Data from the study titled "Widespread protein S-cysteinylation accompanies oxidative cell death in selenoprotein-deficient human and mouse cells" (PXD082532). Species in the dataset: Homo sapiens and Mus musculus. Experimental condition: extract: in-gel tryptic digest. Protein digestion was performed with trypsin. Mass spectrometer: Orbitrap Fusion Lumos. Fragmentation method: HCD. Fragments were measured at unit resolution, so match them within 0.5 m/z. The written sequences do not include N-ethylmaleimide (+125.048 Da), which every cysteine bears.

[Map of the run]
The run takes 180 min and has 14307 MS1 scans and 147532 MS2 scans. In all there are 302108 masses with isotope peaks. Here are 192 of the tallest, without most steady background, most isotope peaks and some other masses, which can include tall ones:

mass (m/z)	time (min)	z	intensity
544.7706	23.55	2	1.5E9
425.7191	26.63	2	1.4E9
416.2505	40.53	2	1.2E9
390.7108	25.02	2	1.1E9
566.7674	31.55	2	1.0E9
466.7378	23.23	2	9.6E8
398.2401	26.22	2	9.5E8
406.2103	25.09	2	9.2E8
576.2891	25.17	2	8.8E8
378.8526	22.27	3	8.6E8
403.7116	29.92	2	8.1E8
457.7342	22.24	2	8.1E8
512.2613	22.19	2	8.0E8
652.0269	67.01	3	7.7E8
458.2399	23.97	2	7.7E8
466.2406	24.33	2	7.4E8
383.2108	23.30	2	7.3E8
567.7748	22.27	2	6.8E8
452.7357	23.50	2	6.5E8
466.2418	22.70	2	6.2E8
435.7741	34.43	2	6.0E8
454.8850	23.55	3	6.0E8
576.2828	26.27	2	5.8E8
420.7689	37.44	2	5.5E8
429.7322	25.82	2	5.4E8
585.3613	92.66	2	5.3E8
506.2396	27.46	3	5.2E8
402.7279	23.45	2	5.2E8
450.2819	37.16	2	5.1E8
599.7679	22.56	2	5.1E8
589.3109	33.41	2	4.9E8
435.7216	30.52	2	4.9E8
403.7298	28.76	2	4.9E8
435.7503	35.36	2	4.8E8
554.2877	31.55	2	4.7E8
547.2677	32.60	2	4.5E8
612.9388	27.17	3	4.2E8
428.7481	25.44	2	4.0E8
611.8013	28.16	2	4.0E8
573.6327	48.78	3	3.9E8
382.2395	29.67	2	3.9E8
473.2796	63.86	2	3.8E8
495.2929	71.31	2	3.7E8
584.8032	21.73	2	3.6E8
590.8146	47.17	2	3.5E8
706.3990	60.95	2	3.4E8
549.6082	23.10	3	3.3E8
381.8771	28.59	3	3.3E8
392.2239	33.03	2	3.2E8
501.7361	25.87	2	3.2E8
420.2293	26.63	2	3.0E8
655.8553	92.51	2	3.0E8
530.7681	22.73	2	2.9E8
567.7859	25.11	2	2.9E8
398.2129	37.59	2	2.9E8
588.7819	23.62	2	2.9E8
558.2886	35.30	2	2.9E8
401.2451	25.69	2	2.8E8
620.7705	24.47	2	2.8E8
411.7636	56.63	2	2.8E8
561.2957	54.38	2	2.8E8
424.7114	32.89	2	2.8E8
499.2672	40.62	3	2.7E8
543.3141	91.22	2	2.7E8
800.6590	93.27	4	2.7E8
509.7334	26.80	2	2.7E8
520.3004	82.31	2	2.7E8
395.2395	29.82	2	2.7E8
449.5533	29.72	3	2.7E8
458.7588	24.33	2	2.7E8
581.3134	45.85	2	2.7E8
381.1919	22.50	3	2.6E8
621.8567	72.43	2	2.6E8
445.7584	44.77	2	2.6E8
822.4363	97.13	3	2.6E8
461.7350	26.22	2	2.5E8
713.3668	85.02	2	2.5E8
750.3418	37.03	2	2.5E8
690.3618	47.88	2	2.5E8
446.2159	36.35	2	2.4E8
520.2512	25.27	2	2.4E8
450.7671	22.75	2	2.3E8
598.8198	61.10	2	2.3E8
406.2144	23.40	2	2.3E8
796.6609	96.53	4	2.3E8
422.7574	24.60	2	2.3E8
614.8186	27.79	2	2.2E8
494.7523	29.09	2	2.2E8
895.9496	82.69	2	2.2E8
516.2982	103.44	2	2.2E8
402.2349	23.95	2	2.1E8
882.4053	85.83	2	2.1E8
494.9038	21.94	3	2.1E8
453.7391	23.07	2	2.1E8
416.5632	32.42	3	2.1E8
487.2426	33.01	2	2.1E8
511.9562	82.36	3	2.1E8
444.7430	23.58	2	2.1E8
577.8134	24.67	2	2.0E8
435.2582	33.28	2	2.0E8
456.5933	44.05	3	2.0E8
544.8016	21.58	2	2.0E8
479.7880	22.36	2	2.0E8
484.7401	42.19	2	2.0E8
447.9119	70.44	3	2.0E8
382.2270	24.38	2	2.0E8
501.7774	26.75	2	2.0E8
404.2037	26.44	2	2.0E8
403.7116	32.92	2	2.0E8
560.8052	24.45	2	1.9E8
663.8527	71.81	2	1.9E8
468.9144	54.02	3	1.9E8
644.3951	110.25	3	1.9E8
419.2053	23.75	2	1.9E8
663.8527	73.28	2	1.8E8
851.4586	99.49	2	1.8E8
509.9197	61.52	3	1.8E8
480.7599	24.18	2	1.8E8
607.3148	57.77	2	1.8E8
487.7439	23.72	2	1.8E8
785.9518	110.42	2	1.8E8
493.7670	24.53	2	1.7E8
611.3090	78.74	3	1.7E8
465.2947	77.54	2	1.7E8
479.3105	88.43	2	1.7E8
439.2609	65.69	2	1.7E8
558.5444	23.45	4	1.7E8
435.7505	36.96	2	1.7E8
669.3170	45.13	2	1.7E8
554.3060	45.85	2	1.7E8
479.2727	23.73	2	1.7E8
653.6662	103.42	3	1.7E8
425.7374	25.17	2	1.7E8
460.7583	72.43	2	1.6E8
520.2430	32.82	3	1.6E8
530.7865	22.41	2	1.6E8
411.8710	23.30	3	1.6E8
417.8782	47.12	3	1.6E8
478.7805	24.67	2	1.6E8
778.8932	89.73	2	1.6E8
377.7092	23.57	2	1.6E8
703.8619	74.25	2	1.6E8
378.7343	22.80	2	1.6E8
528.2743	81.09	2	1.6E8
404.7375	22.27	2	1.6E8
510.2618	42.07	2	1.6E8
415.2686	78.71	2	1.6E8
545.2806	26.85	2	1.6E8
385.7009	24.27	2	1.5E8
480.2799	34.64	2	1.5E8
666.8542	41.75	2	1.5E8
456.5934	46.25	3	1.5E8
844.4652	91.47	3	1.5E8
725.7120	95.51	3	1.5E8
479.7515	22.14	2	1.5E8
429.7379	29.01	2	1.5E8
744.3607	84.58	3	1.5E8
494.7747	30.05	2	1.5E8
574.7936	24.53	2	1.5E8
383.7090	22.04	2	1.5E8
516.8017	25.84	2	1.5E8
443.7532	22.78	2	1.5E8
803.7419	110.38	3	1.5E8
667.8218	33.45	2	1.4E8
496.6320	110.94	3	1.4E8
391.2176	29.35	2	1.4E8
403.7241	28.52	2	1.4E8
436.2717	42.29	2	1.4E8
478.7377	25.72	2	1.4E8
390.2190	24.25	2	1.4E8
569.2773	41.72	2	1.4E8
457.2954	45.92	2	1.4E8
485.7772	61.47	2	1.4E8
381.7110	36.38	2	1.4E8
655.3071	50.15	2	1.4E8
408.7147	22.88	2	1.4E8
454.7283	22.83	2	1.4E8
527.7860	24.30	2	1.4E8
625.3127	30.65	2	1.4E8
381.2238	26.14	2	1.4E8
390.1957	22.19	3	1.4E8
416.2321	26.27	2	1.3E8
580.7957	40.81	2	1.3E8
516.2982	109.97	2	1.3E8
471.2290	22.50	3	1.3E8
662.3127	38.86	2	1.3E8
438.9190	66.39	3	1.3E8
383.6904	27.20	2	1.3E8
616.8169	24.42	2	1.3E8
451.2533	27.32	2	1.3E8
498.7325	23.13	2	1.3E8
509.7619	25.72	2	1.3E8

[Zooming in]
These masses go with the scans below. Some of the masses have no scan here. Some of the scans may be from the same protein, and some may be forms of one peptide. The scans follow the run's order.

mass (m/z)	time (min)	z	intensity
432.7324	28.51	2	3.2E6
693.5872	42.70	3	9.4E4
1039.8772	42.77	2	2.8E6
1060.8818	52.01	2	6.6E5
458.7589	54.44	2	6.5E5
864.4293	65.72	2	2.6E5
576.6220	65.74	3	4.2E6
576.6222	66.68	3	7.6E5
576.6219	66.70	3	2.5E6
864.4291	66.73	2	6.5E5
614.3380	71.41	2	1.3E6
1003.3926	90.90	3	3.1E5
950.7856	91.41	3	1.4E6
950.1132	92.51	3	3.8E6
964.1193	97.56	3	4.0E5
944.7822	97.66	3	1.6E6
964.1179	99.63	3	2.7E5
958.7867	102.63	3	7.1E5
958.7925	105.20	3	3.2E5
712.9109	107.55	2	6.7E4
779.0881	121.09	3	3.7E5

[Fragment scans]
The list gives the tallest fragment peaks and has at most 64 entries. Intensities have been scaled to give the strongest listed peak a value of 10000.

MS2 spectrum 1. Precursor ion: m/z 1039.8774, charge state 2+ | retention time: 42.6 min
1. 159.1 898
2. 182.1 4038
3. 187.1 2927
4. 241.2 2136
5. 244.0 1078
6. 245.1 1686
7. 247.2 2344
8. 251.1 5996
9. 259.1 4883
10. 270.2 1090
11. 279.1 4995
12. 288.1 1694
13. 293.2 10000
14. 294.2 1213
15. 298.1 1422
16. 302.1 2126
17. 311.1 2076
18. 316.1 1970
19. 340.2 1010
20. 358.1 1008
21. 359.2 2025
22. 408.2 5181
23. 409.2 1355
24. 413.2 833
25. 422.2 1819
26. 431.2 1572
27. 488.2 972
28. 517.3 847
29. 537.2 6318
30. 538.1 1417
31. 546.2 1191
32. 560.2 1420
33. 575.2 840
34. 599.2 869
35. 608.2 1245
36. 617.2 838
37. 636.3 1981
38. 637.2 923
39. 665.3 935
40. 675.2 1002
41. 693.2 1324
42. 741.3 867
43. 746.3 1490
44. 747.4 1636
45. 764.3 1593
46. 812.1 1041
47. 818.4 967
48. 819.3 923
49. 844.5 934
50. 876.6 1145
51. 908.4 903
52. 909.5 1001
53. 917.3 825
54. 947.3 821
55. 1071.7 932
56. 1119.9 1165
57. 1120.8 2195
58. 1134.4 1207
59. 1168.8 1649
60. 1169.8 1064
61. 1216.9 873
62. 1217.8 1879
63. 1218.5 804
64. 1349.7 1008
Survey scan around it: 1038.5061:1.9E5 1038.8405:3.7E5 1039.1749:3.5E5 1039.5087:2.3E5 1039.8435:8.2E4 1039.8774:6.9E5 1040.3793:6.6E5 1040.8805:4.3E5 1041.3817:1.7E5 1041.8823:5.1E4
Peaks accounted for: {"182.1": "y1", "251.1": "a2", "279.1": "b2", "293.2": "y2-H2O", "311.1": "y2", "408.2": "b3", "409.2": "b3 13C", "422.2": "y3-H2O", "537.2": "b4", "538.1": "b4 13C", "608.2": "a5 or y5-H2O", "636.3": "b5", "637.2": "b5 13C", "665.3": "a6", "675.2": "b6-H2O", "693.2": "b6", "741.3": "y6", "746.3": "b7-H2O", "764.3": "b7", "1134.4": "b11-H2O"}
Possible sequences:
  DYEEVGADSADGEDEGEEY 90%
  DYEEVGADSAEGDDEGEEY 10%
From: Tubulin alpha-1C chain (TUBA1C, Q9BQE3, Homo sapiens)

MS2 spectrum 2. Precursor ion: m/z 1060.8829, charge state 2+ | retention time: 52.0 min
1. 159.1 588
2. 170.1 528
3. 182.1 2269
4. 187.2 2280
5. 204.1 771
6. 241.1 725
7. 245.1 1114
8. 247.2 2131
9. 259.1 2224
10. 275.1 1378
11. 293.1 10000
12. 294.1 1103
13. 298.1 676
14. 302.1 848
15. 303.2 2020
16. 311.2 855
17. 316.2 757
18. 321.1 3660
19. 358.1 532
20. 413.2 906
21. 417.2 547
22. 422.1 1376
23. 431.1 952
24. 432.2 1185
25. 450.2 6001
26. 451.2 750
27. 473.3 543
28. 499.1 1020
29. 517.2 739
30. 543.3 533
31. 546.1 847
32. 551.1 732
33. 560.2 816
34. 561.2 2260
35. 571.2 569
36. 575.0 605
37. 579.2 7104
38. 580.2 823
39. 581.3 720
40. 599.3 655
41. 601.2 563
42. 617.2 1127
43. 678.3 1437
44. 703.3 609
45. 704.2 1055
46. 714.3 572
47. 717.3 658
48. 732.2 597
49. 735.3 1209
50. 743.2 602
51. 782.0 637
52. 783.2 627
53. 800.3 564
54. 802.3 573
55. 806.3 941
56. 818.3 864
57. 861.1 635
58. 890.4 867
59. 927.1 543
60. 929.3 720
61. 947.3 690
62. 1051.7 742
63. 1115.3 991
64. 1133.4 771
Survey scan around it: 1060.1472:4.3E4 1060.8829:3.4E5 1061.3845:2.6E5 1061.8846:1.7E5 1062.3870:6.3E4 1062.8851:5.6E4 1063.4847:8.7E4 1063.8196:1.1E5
Against scan 1, this peptide measures about 42.01 Da heavier. Shared peaks include scan 1's y1 and y2. Moved by the same mass: scan 1's b2 to 321.1, b3 to 450.2, b4 to 579.2, b5 to 678.3, b6 to 735.3.
Peaks accounted for: {"182.1": "y1", "293.1": "a2", "303.2": "b2-H2O", "311.2": "y2", "321.1": "b2", "422.1": "a3 or y3-H2O", "432.2": "b3-H2O", "450.2": "b3", "451.2": "b3 13C", "561.2": "b4-H2O", "579.2": "b4", "580.2": "b4 13C", "678.3": "b5", "717.3": "b6-H2O", "735.3": "b6", "806.3": "b7"}
Possible sequences:
  (ac)-DYEEVGADSADGEDEGEEY 90%
From: Tubulin alpha-1C chain (TUBA1C, Q9BQE3, Homo sapiens)

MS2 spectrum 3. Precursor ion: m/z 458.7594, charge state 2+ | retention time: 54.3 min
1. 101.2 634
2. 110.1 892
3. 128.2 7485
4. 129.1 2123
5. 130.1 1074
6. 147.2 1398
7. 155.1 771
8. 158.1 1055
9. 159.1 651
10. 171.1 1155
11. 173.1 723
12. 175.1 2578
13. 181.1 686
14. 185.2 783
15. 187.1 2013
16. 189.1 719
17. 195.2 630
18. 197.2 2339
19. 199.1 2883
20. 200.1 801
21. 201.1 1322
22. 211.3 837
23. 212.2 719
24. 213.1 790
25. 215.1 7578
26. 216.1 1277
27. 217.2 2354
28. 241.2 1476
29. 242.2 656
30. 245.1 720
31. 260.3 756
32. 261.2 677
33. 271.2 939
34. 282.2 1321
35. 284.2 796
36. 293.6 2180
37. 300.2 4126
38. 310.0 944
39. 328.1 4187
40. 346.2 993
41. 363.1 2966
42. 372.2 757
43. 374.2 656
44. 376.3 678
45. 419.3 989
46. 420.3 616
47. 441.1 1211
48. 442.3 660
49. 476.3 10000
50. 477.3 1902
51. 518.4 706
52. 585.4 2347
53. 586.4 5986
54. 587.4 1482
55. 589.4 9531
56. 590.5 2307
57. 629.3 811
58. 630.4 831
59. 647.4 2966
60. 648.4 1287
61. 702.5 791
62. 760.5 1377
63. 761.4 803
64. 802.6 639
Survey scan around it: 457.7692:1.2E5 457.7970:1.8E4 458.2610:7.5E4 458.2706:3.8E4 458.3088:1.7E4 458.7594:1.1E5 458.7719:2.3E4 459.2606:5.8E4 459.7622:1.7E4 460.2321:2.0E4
Peaks accounted for: {"158.1": "b1 or y1-NH3", "175.1": "y1", "187.1": "a2", "197.2": "b2-H2O", "215.1": "b2", "245.1": "y2-NH3", "300.2": "a3", "328.1": "b3", "346.2": "y3-NH3", "363.1": "y3", "441.1": "b4", "476.3": "y4", "477.3": "y4 13C", "589.4": "y5", "590.5": "y5 13C", "702.5": "y6"}
Possible sequences:
  (ac)-DGLILTSR 75%
From: Parkinson disease protein 7 (PARK7, Q99497, Homo sapiens), if the peptide is right

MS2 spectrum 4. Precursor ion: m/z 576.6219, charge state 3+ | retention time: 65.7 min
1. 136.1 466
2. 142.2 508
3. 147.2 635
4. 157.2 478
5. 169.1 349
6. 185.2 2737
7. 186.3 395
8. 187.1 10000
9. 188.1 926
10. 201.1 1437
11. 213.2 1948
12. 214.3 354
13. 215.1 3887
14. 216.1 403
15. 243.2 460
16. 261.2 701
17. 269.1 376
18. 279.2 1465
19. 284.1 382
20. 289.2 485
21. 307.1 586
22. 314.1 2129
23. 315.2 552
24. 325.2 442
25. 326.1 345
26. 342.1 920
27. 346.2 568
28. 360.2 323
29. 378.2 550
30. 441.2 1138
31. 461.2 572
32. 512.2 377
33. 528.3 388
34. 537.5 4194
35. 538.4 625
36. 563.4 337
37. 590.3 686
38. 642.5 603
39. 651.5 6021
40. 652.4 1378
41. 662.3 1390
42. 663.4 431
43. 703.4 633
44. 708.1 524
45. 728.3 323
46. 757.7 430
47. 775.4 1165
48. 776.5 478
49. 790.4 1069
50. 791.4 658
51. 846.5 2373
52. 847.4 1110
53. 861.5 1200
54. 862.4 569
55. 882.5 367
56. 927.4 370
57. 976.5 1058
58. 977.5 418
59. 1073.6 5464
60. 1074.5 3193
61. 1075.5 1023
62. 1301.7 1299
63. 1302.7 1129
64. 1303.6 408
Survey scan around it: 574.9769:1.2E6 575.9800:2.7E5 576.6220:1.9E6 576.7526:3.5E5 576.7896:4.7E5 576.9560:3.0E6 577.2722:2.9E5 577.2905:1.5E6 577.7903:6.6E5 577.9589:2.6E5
Peaks accounted for: {"147.2": "y1", "187.1": "a2", "215.1": "b2", "314.1": "b3", "346.2": "y3", "528.3": "y10-H2O++", "537.5": "y10++", "590.3": "y5", "651.5": "y11++", "703.4": "y6", "708.1": "y12++", "757.7": "y13++", "790.4": "y7", "861.5": "y8", "862.4": "y8 13C", "976.5": "y9", "977.5": "y9 13C", "1073.6": "y10", "1074.5": "y10 13C", "1301.7": "y11", "1302.7": "y11 13C"}
Possible sequences:
  DVVICPDASLEDAKK 99%
From: Parkinson disease protein 7 (PARK7, Q99497, Homo sapiens)

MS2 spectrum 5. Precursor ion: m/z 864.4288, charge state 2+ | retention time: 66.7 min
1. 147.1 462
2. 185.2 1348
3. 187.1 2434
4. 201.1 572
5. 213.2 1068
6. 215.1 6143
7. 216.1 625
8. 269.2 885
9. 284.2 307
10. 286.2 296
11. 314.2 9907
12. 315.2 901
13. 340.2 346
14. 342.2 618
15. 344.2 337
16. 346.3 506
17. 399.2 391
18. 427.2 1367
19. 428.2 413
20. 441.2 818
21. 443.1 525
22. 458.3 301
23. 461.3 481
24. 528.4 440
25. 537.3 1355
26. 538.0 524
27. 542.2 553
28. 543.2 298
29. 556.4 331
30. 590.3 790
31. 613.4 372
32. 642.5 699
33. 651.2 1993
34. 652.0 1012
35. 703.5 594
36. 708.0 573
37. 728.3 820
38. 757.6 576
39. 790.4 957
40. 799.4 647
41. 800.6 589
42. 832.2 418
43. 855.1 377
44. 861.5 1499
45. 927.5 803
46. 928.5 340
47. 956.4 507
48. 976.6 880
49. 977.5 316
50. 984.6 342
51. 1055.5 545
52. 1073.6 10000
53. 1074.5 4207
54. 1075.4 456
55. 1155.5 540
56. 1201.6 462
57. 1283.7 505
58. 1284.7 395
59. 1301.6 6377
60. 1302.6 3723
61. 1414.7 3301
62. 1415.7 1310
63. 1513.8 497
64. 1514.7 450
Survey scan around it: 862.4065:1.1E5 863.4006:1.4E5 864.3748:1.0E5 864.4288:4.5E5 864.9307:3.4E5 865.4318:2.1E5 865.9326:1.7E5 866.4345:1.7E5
The same neutral mass as scan 4, at another charge. Recurring here: that scan's y8, y9, y10, y10++, y11, y11++, y12++ and y13++.
Peaks accounted for: {"147.1": "y1", "187.1": "a2", "215.1": "b2", "286.2": "a3", "314.2": "b3", "346.3": "y3", "427.2": "b4", "428.2": "b4 13C", "461.3": "y4", "537.3": "y10++", "590.3": "y5", "651.2": "y11++", "703.5": "y6", "708.0": "y12++", "757.6": "y13++", "790.4": "y7", "861.5": "y8", "976.6": "y9", "977.5": "y9 13C", "1055.5": "y10-H2O", "1073.6": "y10", "1074.5": "y10 13C", "1283.7": "y11-H2O", "1284.7": "y11-H2O 13C", "1301.6": "y11", "1302.6": "y11 13C", "1414.7": "y12", "1415.7": "y12 13C", "1513.8": "y13", "1514.7": "y13 13C"}
Possible sequences:
  DVVICPDASLEDAKK 99%
From: Parkinson disease protein 7 (PARK7, Q99497, Homo sapiens)

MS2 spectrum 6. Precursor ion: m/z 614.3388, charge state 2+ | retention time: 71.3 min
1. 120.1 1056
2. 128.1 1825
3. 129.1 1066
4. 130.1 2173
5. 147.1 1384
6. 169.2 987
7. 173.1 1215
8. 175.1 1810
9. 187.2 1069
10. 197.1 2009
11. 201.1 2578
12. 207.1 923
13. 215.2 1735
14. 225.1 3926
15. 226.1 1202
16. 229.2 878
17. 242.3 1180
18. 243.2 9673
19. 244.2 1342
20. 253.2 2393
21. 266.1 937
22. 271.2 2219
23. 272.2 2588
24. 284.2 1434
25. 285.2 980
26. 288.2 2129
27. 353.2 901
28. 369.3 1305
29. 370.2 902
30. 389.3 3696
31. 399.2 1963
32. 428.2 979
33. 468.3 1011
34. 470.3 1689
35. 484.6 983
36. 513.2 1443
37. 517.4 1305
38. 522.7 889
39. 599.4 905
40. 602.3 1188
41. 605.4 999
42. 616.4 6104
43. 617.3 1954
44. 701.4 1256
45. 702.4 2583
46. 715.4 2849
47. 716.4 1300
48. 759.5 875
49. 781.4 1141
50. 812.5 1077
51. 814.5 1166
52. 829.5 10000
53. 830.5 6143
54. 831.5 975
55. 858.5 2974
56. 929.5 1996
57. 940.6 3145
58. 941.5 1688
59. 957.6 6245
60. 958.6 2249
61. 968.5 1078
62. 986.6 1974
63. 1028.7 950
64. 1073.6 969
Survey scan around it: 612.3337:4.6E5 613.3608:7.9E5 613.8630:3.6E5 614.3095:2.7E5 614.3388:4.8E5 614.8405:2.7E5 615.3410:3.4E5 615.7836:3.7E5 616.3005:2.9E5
Peaks accounted for: {"130.1": "a1", "175.1": "y1", "243.2": "a2", "253.2": "b2-H2O", "271.2": "b2", "288.2": "y2", "389.3": "y3", "399.2": "b3", "513.2": "b4", "605.4": "prec-H2O++", "616.4": "y5", "617.3": "y5 13C", "715.4": "y6", "716.4": "y6 13C", "829.5": "y7", "830.5": "y7 13C", "940.6": "b8", "941.5": "b8 13C", "957.6": "y8", "958.6": "y8 13C"}
Possible sequences:
  (ac)-DLQNVNITLR 85%
From: Prohibitin 1 (PHB1, P35232, Homo sapiens)

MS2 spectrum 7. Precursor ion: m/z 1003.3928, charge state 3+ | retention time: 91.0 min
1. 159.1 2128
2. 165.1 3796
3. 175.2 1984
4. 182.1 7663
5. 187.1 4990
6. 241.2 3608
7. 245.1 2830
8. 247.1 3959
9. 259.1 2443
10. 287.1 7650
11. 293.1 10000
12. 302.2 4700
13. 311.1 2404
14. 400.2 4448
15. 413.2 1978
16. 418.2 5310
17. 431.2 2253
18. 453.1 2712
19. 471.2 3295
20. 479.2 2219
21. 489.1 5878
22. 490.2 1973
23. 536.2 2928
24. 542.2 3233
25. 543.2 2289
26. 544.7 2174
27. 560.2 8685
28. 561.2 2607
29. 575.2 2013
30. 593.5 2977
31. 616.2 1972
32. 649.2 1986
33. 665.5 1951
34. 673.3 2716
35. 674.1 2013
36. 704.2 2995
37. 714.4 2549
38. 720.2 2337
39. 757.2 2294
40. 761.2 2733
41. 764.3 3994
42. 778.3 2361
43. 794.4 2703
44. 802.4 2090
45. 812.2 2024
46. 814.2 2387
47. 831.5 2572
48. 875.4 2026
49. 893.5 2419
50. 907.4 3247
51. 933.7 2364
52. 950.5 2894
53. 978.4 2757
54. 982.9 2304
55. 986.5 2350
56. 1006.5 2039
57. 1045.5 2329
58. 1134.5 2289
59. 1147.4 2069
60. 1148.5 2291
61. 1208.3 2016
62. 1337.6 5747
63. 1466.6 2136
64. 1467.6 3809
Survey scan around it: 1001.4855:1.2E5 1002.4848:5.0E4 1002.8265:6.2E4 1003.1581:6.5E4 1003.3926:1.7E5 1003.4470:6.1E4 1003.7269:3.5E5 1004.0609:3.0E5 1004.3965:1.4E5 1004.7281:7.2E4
Against scan 2, the neutral mass is about 887.41 Da heavier. Recurring here: scan 2's y1 and y2. Moved by the same mass: that scan's b3 to 1337.6 (b11 here), b4 to 1466.6 (b12 here).
Peaks accounted for: {"182.1": "y1", "245.1": "b4++", "259.1": "a2", "287.1": "b2", "293.1": "y2-H2O", "311.1": "y2", "400.2": "b3-H2O", "418.2": "b3", "471.2": "b4-H2O", "479.2": "y4-H2O", "489.1": "b4", "490.2": "b4 13C", "542.2": "b5-H2O", "560.2": "b5", "561.2": "b5 13C", "673.3": "b6", "802.4": "b7", "812.2": "b14++", "1045.5": "b9", "1134.5": "b21++", "1337.6": "b11", "1466.6": "b12"}
Possible sequences:
  (ac)-EDMAALEKDYEEVGADSADGEDEGEEY 85%
From: Tubulin alpha-1C chain (TUBA1C, Q9BQE3, Homo sapiens)

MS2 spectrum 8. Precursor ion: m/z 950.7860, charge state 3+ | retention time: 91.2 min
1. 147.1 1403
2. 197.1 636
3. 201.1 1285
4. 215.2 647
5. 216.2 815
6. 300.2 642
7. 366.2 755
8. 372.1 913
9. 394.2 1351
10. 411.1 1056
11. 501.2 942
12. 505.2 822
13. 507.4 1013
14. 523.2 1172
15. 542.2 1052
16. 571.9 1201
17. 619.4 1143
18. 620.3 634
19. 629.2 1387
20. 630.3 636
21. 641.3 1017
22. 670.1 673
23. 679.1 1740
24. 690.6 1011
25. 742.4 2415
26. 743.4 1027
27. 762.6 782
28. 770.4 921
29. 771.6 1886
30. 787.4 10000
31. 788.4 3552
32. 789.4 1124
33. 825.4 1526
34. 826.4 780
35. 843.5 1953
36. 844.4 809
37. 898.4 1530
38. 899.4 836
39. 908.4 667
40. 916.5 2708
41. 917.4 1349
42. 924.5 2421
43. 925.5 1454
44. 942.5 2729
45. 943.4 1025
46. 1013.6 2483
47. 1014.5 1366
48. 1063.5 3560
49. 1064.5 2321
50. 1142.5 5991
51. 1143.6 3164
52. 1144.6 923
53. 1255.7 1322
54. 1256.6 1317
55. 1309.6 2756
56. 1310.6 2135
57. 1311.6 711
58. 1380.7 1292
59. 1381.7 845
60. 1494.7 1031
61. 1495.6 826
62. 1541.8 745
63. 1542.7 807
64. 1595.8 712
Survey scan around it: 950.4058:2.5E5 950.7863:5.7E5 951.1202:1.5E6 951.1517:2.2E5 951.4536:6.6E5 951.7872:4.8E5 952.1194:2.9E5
Peaks accounted for: {"147.1": "y1", "197.1": "y3++", "372.1": "b3", "501.2": "b4", "507.4": "b9++", "571.9": "b10++", "629.2": "b5", "630.3": "b5 13C", "670.1": "b12-H2O++", "679.1": "b12++", "742.4": "b6", "743.4": "b6 13C", "762.6": "b14-H2O++", "771.6": "b14++", "825.4": "b7-H2O", "843.5": "b7", "844.4": "b7 13C", "924.5": "b8-H2O", "942.5": "b8", "943.4": "b8 13C", "1013.6": "b9", "1014.5": "b9 13C", "1142.5": "b10", "1143.6": "b10 13C", "1255.7": "b11", "1256.6": "b11 13C", "1541.8": "b14", "1542.7": "b14 13C"}
Possible sequences:
  AYHEQLTVAEITNACFEPANQM(ox)VK with an M+2 precursor 90%
From: Tubulin alpha-1C chain (TUBA1C, Q9BQE3, Homo sapiens)

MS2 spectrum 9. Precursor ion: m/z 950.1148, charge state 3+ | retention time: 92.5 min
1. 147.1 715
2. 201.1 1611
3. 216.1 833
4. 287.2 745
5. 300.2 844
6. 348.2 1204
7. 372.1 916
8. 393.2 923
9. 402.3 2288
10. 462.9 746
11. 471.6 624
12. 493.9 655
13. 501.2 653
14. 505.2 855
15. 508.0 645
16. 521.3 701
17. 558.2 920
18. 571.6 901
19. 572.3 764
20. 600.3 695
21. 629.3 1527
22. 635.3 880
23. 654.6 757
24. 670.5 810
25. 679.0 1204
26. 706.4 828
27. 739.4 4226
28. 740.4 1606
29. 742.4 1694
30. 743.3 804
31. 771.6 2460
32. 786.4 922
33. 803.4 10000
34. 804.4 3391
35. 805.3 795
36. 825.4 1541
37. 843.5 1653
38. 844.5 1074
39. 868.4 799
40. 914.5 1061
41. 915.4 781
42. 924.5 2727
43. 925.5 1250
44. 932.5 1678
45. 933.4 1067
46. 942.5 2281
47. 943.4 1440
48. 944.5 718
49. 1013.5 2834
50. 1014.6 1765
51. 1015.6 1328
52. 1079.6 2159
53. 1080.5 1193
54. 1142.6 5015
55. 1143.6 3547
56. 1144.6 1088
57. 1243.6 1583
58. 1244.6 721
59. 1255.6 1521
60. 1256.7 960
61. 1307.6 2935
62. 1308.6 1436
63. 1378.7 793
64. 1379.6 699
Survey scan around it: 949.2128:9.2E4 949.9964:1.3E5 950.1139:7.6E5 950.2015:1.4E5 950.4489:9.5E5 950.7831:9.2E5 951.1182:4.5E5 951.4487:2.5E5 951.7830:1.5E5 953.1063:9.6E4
Peaks accounted for: {"147.1": "y1", "372.1": "b3", "393.2": "y3", "402.3": "y7++", "501.2": "b4", "521.3": "y4", "629.3": "b5", "635.3": "y5", "654.6": "y10++", "679.0": "b12++", "706.4": "y6", "742.4": "b6", "743.3": "b6 13C", "771.6": "b14++", "786.4": "y7-NH3", "803.4": "y7", "804.4": "y7 13C", "825.4": "b7-H2O", "843.5": "b7", "844.5": "b7 13C", "914.5": "y8-H2O or a8", "924.5": "b8-H2O", "932.5": "y8", "933.4": "y8 13C", "942.5": "b8", "943.4": "b8 13C", "1013.5": "b9", "1014.6": "b9 13C", "1079.6": "y9", "1080.5": "y9 13C", "1142.6": "b10", "1143.6": "b10 13C", "1255.6": "b11", "1256.7": "b11 13C", "1307.6": "y10", "1308.6": "y10 13C", "1378.7": "y11", "1379.6": "y11 13C"}
Possible sequences:
  AYHEQLTVAEITNACFEPANQM(ox)VK 99%
From: Tubulin alpha-1C chain (TUBA1C, Q9BQE3, Homo sapiens)

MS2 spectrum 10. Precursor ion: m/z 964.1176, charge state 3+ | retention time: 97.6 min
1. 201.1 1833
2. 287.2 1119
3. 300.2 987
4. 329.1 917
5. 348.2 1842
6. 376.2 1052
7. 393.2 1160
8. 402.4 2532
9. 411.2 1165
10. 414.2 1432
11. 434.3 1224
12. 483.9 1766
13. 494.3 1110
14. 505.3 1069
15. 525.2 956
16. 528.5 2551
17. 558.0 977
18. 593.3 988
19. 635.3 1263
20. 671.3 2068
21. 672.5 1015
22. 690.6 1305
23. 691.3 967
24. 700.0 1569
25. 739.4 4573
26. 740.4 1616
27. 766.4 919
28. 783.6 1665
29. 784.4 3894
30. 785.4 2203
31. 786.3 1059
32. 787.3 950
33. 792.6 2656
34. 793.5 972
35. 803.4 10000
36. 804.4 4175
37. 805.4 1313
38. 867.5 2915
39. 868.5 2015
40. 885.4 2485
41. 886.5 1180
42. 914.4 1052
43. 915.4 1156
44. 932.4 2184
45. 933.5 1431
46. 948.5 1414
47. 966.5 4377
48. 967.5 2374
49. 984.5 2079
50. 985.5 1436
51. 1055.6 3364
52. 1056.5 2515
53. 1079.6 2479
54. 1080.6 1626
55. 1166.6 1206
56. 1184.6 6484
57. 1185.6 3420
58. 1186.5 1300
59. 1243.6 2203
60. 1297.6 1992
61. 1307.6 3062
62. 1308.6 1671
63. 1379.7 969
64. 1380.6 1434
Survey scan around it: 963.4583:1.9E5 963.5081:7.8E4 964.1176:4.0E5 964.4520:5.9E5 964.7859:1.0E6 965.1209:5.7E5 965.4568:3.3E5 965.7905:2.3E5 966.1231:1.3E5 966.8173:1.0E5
Relative to scan 9, this peptide measures about 42.01 Da heavier. The peaks in common include that scan's y3, y5, y7, y7++, y8, y9 and y10. Moved by the same mass: scan 9's b3 to 414.2, b5 to 671.3, b6 to 784.4, b7 to 885.4, b8 to 984.5.
Peaks accounted for: {"393.2": "y3", "402.4": "y7++", "414.2": "b3", "525.2": "b4-H2O", "528.5": "b9++", "635.3": "y5", "671.3": "b5", "672.5": "b5 13C", "700.0": "b12++", "766.4": "b6-H2O", "783.6": "b14-H2O++", "784.4": "b6", "792.6": "b14++", "803.4": "y7", "804.4": "y7 13C", "867.5": "b7-H2O", "868.5": "b7-H2O 13C", "885.4": "b7", "886.5": "b7 13C", "914.4": "y8-H2O", "915.4": "y8-NH3", "932.4": "y8", "933.5": "y8 13C", "966.5": "b8-H2O", "984.5": "b8", "985.5": "b8 13C", "1055.6": "b9", "1056.5": "b9 13C", "1079.6": "y9", "1080.6": "y9 13C", "1166.6": "b10-H2O", "1184.6": "b10", "1297.6": "b11", "1307.6": "y10", "1308.6": "y10 13C"}
Possible sequences:
  (ac)-AYHEQLTVAEITNACFEPANQM(ox)VK 75%
From: Tubulin alpha-1C chain (TUBA1C, Q9BQE3, Homo sapiens), if the peptide is right

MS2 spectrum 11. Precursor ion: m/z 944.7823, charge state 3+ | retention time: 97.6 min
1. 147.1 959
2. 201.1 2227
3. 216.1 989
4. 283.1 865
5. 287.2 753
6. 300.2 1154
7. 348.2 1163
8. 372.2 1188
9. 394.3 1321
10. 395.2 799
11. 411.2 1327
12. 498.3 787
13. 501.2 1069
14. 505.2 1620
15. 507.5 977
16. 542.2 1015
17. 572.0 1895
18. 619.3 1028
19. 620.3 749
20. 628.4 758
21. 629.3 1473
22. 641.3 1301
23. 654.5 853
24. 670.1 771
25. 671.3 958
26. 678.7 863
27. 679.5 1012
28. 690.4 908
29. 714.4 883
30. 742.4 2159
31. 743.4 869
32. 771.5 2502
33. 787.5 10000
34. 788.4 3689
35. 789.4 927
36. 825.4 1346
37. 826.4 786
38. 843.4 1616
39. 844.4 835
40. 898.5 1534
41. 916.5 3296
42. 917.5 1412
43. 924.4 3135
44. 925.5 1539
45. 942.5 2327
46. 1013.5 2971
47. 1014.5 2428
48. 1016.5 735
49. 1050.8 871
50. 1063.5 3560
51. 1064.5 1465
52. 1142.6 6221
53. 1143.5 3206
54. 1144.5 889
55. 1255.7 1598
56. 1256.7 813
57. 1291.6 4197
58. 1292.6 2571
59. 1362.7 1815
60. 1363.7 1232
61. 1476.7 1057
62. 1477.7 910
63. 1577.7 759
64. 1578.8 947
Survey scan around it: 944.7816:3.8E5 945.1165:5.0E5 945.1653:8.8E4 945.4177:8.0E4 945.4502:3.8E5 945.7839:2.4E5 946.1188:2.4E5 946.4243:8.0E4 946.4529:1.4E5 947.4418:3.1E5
Compared with scan 9, the neutral mass is about 16.00 Da lighter. The peaks in common include scan 9's b7, b8, b9, b10, b11, b12++, b14++ and y1. Shifted by that mass, divided by the ion's charge: that scan's y4 to 505.2, y5 to 619.3, y6 to 690.4, y7 to 787.5, y7++ to 394.3.
Peaks accounted for: {"147.1": "y1", "372.2": "b3", "394.3": "y7++", "498.3": "b9-H2O++", "501.2": "b4", "505.2": "y4", "507.5": "b9++", "572.0": "b10++", "619.3": "y5", "628.4": "b11++", "629.3": "b5", "670.1": "b12-H2O++", "678.7": "b12++", "690.4": "y6", "714.4": "a6", "742.4": "b6", "743.4": "b6 13C", "771.5": "b14++", "787.5": "y7", "788.4": "y7 13C", "825.4": "b7-H2O", "843.4": "b7", "844.4": "b7 13C", "898.5": "y8-H2O", "916.5": "y8", "917.5": "y8 13C", "924.4": "b8-H2O", "942.5": "b8", "1013.5": "b9", "1014.5": "b9 13C", "1063.5": "y9", "1064.5": "y9 13C", "1142.6": "b10", "1143.5": "b10 13C", "1255.7": "b11", "1256.7": "b11 13C", "1291.6": "y10", "1292.6": "y10 13C", "1362.7": "y11", "1363.7": "y11 13C", "1476.7": "y12", "1477.7": "y12 13C", "1577.7": "y13"}
Possible sequences:
  AYHEQLTVAEITNACFEPANQMVK 99%
From: Tubulin alpha-1C chain (TUBA1C, Q9BQE3, Homo sapiens)

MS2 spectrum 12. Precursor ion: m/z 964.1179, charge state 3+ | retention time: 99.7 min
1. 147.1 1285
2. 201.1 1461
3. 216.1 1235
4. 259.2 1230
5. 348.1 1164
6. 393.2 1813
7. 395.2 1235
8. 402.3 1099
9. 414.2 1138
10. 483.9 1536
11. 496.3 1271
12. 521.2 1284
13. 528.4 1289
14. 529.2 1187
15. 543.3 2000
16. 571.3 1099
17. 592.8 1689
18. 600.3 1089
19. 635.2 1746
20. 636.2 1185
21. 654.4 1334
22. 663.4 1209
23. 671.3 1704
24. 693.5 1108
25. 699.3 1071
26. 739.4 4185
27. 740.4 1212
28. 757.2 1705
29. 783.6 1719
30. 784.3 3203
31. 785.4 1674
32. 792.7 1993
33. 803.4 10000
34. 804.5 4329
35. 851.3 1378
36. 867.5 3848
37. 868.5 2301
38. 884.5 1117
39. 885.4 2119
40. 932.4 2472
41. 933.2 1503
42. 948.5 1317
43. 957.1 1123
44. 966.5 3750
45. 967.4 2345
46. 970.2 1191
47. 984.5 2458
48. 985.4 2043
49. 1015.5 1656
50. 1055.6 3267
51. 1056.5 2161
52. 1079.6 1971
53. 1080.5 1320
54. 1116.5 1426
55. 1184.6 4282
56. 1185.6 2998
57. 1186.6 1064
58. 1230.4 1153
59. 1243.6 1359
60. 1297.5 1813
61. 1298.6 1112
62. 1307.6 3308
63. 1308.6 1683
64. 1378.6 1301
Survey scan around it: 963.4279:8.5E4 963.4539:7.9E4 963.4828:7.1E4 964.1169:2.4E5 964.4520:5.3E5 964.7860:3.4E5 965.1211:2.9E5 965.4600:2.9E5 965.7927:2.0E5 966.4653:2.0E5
Compared with scan 9, this peptide measures about 42.01 Da heavier. Shared peaks include that scan's y4, y5, y7, y7++, y8, y9, y10 and y11. Moved by the same mass: scan 9's b3 to 414.2, b4 to 543.3, b5 to 671.3, b6 to 784.3, b7 to 885.4.
Peaks accounted for: {"147.1": "y1", "393.2": "y3", "402.3": "y7++", "414.2": "b3", "521.2": "y4", "528.4": "b9++", "543.3": "b4", "592.8": "b10++", "635.2": "y5", "671.3": "b5", "757.2": "b13++", "783.6": "b14-H2O++", "784.3": "b6", "792.7": "b14++", "803.4": "y7", "804.5": "y7 13C", "885.4": "b7", "932.4": "y8", "933.2": "y8 13C", "966.5": "b8-H2O", "967.4": "b8-H2O 13C", "984.5": "b8", "1055.6": "b9", "1056.5": "b9 13C", "1079.6": "y9", "1080.5": "y9 13C", "1184.6": "b10", "1307.6": "y10", "1308.6": "y10 13C", "1378.6": "y11"}
Possible sequences:
  (ac)-AYHEQLTVAEITNACFEPANQM(ox)VK 70%
From: Tubulin alpha-1C chain (TUBA1C, Q9BQE3, Homo sapiens), if the peptide is right

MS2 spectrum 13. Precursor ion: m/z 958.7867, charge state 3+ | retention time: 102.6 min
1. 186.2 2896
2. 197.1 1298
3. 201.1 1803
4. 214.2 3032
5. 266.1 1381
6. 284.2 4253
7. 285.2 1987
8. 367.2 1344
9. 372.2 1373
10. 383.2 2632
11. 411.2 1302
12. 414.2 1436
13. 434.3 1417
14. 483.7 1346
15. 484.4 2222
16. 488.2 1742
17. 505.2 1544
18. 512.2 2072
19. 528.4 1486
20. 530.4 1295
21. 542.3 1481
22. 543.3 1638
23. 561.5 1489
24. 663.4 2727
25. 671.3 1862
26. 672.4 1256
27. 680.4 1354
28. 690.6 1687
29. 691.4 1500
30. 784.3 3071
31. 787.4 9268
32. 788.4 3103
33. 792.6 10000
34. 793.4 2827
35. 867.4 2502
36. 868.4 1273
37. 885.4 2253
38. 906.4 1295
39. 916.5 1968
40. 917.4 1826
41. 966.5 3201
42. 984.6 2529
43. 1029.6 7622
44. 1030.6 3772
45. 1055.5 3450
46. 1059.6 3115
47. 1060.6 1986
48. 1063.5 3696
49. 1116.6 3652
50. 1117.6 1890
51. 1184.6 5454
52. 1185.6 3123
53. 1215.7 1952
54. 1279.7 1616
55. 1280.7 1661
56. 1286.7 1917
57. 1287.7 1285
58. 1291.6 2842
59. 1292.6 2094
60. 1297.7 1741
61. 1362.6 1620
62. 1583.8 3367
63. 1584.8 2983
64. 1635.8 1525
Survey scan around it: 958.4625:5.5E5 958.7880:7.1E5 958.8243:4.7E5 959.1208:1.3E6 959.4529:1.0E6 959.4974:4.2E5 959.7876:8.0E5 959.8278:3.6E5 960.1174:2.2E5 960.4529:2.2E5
Peaks accounted for: {"414.2": "b3", "488.2": "y4-NH3", "505.2": "y4", "528.4": "b9++", "543.3": "b4", "671.3": "b5", "784.3": "b6", "787.4": "y7", "788.4": "y7 13C", "792.6": "b14++", "867.4": "b7-H2O", "885.4": "b7", "906.4": "b15++", "916.5": "y8", "966.5": "b8-H2O", "984.6": "b8", "1055.5": "b9", "1063.5": "y9", "1184.6": "b10", "1279.7": "b11-H2O", "1291.6": "y10", "1292.6": "y10 13C", "1297.7": "b11", "1362.6": "y11", "1583.8": "b14", "1584.8": "b14 13C"}
Possible sequences:
  (ac)-AYHEQLTVAEITNACFEPANQMVK 45%
From: Tubulin alpha-1C chain (TUBA1C, Q9BQE3, Homo sapiens), if the peptide is right

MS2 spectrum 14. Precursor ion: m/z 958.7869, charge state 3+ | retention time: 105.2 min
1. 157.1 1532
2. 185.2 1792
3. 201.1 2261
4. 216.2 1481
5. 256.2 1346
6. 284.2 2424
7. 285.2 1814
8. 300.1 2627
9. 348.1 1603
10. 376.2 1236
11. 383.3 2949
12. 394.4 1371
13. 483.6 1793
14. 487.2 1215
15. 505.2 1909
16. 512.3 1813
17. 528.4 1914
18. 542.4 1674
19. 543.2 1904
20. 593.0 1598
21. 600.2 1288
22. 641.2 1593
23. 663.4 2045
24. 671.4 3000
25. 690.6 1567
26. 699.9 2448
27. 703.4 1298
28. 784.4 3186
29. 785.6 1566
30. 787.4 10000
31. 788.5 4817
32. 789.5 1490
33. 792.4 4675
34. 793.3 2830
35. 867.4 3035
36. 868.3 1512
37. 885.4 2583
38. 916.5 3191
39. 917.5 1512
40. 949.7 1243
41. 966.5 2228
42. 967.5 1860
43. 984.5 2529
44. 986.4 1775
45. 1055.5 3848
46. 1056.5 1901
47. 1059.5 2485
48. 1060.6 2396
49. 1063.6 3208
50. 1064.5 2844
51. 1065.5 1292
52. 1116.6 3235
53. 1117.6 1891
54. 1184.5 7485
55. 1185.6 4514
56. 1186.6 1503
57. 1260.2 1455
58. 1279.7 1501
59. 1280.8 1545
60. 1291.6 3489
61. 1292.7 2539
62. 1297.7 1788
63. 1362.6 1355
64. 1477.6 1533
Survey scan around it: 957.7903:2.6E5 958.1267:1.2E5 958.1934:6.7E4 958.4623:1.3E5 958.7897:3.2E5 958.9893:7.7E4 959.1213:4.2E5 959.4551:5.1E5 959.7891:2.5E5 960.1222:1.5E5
Peaks accounted for: {"394.4": "y7++", "505.2": "y4", "528.4": "b9++", "543.2": "b4", "593.0": "b10++", "671.4": "b5", "699.9": "b12++", "784.4": "b6", "785.6": "b6 13C", "787.4": "y7", "788.5": "y7 13C", "792.4": "b14++", "885.4": "b7", "916.5": "y8", "917.5": "y8 13C", "966.5": "b8-H2O", "984.5": "b8", "1055.5": "b9", "1056.5": "b9 13C", "1063.6": "y9", "1184.5": "b10", "1279.7": "b11-H2O", "1291.6": "y10", "1292.7": "y10 13C", "1297.7": "b11", "1362.6": "y11"}
Possible sequences:
  (ac)-AYHEQLTVAEITNACFEPANQMVK 50%
From: Tubulin alpha-1C chain (TUBA1C, Q9BQE3, Homo sapiens), if the peptide is right

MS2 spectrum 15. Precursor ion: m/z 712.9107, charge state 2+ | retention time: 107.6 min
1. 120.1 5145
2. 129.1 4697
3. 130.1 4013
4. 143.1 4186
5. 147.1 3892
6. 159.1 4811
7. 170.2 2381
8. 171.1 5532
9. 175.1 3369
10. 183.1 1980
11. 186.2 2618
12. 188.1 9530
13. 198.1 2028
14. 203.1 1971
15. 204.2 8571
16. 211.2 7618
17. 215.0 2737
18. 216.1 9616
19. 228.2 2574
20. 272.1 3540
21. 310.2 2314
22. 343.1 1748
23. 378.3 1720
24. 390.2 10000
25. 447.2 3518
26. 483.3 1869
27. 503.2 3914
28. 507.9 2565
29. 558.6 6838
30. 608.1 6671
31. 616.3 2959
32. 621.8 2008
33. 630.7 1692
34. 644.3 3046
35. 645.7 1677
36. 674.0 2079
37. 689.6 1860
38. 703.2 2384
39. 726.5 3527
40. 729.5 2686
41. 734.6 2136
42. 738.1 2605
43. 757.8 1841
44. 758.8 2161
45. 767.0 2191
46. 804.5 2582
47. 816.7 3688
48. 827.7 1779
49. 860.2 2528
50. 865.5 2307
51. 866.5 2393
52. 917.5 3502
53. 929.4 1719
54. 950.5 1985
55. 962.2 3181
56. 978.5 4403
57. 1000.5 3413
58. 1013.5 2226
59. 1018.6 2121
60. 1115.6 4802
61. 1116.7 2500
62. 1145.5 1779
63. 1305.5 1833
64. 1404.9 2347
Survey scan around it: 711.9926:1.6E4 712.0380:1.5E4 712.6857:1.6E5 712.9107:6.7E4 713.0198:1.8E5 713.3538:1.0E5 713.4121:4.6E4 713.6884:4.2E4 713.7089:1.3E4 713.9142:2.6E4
Peaks accounted for: {"120.1": "imm. F", "129.1": "y1-H2O", "147.1": "y1", "183.1": "a2", "211.2": "b2", "310.2": "b3", "390.2": "y3-NH3", "447.2": "b4", "558.6": "y9++", "608.1": "y10++", "804.5": "b7", "865.5": "y7", "917.5": "b8", "978.5": "y8", "1000.5": "b9-H2O", "1018.6": "b9", "1115.6": "y9", "1116.7": "y9 13C"}
Possible sequences:
  PLVHLDEITLFK 99%
From: F-box/LRR-repeat protein 18 (FBXL18, Q96ME1, Homo sapiens)

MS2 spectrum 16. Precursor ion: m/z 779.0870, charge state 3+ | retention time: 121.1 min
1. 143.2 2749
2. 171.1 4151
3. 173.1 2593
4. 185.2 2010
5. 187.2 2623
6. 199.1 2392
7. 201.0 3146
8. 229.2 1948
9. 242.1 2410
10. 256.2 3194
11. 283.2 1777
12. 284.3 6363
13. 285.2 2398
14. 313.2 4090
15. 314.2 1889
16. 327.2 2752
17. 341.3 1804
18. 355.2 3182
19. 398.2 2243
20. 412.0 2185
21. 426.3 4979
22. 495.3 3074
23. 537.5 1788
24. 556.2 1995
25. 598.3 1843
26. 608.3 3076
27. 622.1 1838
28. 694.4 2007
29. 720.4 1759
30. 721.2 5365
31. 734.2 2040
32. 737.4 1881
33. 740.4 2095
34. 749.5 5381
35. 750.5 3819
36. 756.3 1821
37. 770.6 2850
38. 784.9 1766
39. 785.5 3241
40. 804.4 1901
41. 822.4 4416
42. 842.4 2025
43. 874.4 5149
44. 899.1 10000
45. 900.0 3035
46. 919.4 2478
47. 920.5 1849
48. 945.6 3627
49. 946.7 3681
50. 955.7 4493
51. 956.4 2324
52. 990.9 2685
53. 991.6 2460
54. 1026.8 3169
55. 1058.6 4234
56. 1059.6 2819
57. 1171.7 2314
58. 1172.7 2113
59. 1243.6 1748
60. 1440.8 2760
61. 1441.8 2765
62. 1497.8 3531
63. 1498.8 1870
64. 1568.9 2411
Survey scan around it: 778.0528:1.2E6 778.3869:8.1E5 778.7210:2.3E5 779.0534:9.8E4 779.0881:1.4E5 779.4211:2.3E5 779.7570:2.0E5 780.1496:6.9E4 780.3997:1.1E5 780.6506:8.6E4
Peaks accounted for: {"143.2": "a2", "171.1": "b2", "256.2": "a3", "284.3": "b3", "327.2": "a4", "355.2": "b4", "426.3": "b5", "495.3": "y5", "608.3": "y6", "622.1": "y12++", "720.4": "y7-NH3", "721.2": "y14++", "737.4": "y7", "740.4": "y15-H2O++", "749.5": "y15++", "784.9": "y16++", "874.4": "y8", "899.1": "y17++", "945.6": "y9", "955.7": "y18++", "990.9": "y19++", "1026.8": "y20++", "1058.6": "y10", "1059.6": "y10 13C", "1171.7": "y11", "1172.7": "y11 13C", "1440.8": "y14", "1441.8": "y14 13C", "1497.8": "y15", "1498.8": "y15 13C", "1568.9": "y16"}
Possible sequences:
  GLIAAICAGPTALLAHEIGFGSK 99%
From: Parkinson disease protein 7 (PARK7, Q99497, Homo sapiens)

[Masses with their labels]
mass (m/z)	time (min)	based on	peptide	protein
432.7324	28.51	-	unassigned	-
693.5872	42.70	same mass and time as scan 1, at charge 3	DYEEVGADSADGEDEGEEY	TUBA1C
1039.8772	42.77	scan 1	DYEEVGADSADGEDEGEEY	TUBA1C
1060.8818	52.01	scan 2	(ac)-DYEEVGADSADGEDEGEEY	TUBA1C
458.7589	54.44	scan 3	(ac)-DGLILTSR (uncertain)	PARK7, if the peptide is right
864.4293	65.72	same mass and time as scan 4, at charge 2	DVVICPDASLEDAKK	PARK7
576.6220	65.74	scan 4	DVVICPDASLEDAKK	PARK7
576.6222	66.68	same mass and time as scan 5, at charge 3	DVVICPDASLEDAKK	PARK7
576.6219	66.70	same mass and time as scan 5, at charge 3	DVVICPDASLEDAKK	PARK7
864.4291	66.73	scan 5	DVVICPDASLEDAKK	PARK7
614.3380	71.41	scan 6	(ac)-DLQNVNITLR	PHB1
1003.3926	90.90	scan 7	(ac)-EDMAALEKDYEEVGADSADGEDEGEEY	TUBA1C
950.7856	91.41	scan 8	AYHEQLTVAEITNACFEPANQM(ox)VK with an M+2 precursor	TUBA1C
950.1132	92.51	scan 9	AYHEQLTVAEITNACFEPANQM(ox)VK	TUBA1C
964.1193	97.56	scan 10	(ac)-AYHEQLTVAEITNACFEPANQM(ox)VK (uncertain)	TUBA1C, if the peptide is right
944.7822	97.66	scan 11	AYHEQLTVAEITNACFEPANQMVK	TUBA1C
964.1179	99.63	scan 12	(ac)-AYHEQLTVAEITNACFEPANQM(ox)VK (uncertain)	TUBA1C, if the peptide is right
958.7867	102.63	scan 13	(ac)-AYHEQLTVAEITNACFEPANQMVK (only a guess)	TUBA1C, if the peptide is right
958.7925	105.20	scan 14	(ac)-AYHEQLTVAEITNACFEPANQMVK (only a guess)	TUBA1C, if the peptide is right
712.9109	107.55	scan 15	PLVHLDEITLFK	FBXL18
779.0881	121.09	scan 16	GLIAAICAGPTALLAHEIGFGSK	PARK7

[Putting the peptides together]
- Scans 1, 2, 7, 8, 9 and 11: 3 peptides of Tubulin alpha-1C chain (TUBA1C, Q9BQE3, Homo sapiens). These scans cover residues 281-304 and 423-449 of its 449 residues. Scans 10, 12, 13 and 14 may belong here too.
- Scans 4, 5 and 16: 2 peptides of Parkinson disease protein 7 (PARK7, Q99497, Homo sapiens). These scans cover residues 49-63 and 100-122 of its 189 residues. Scan 3 may belong here too.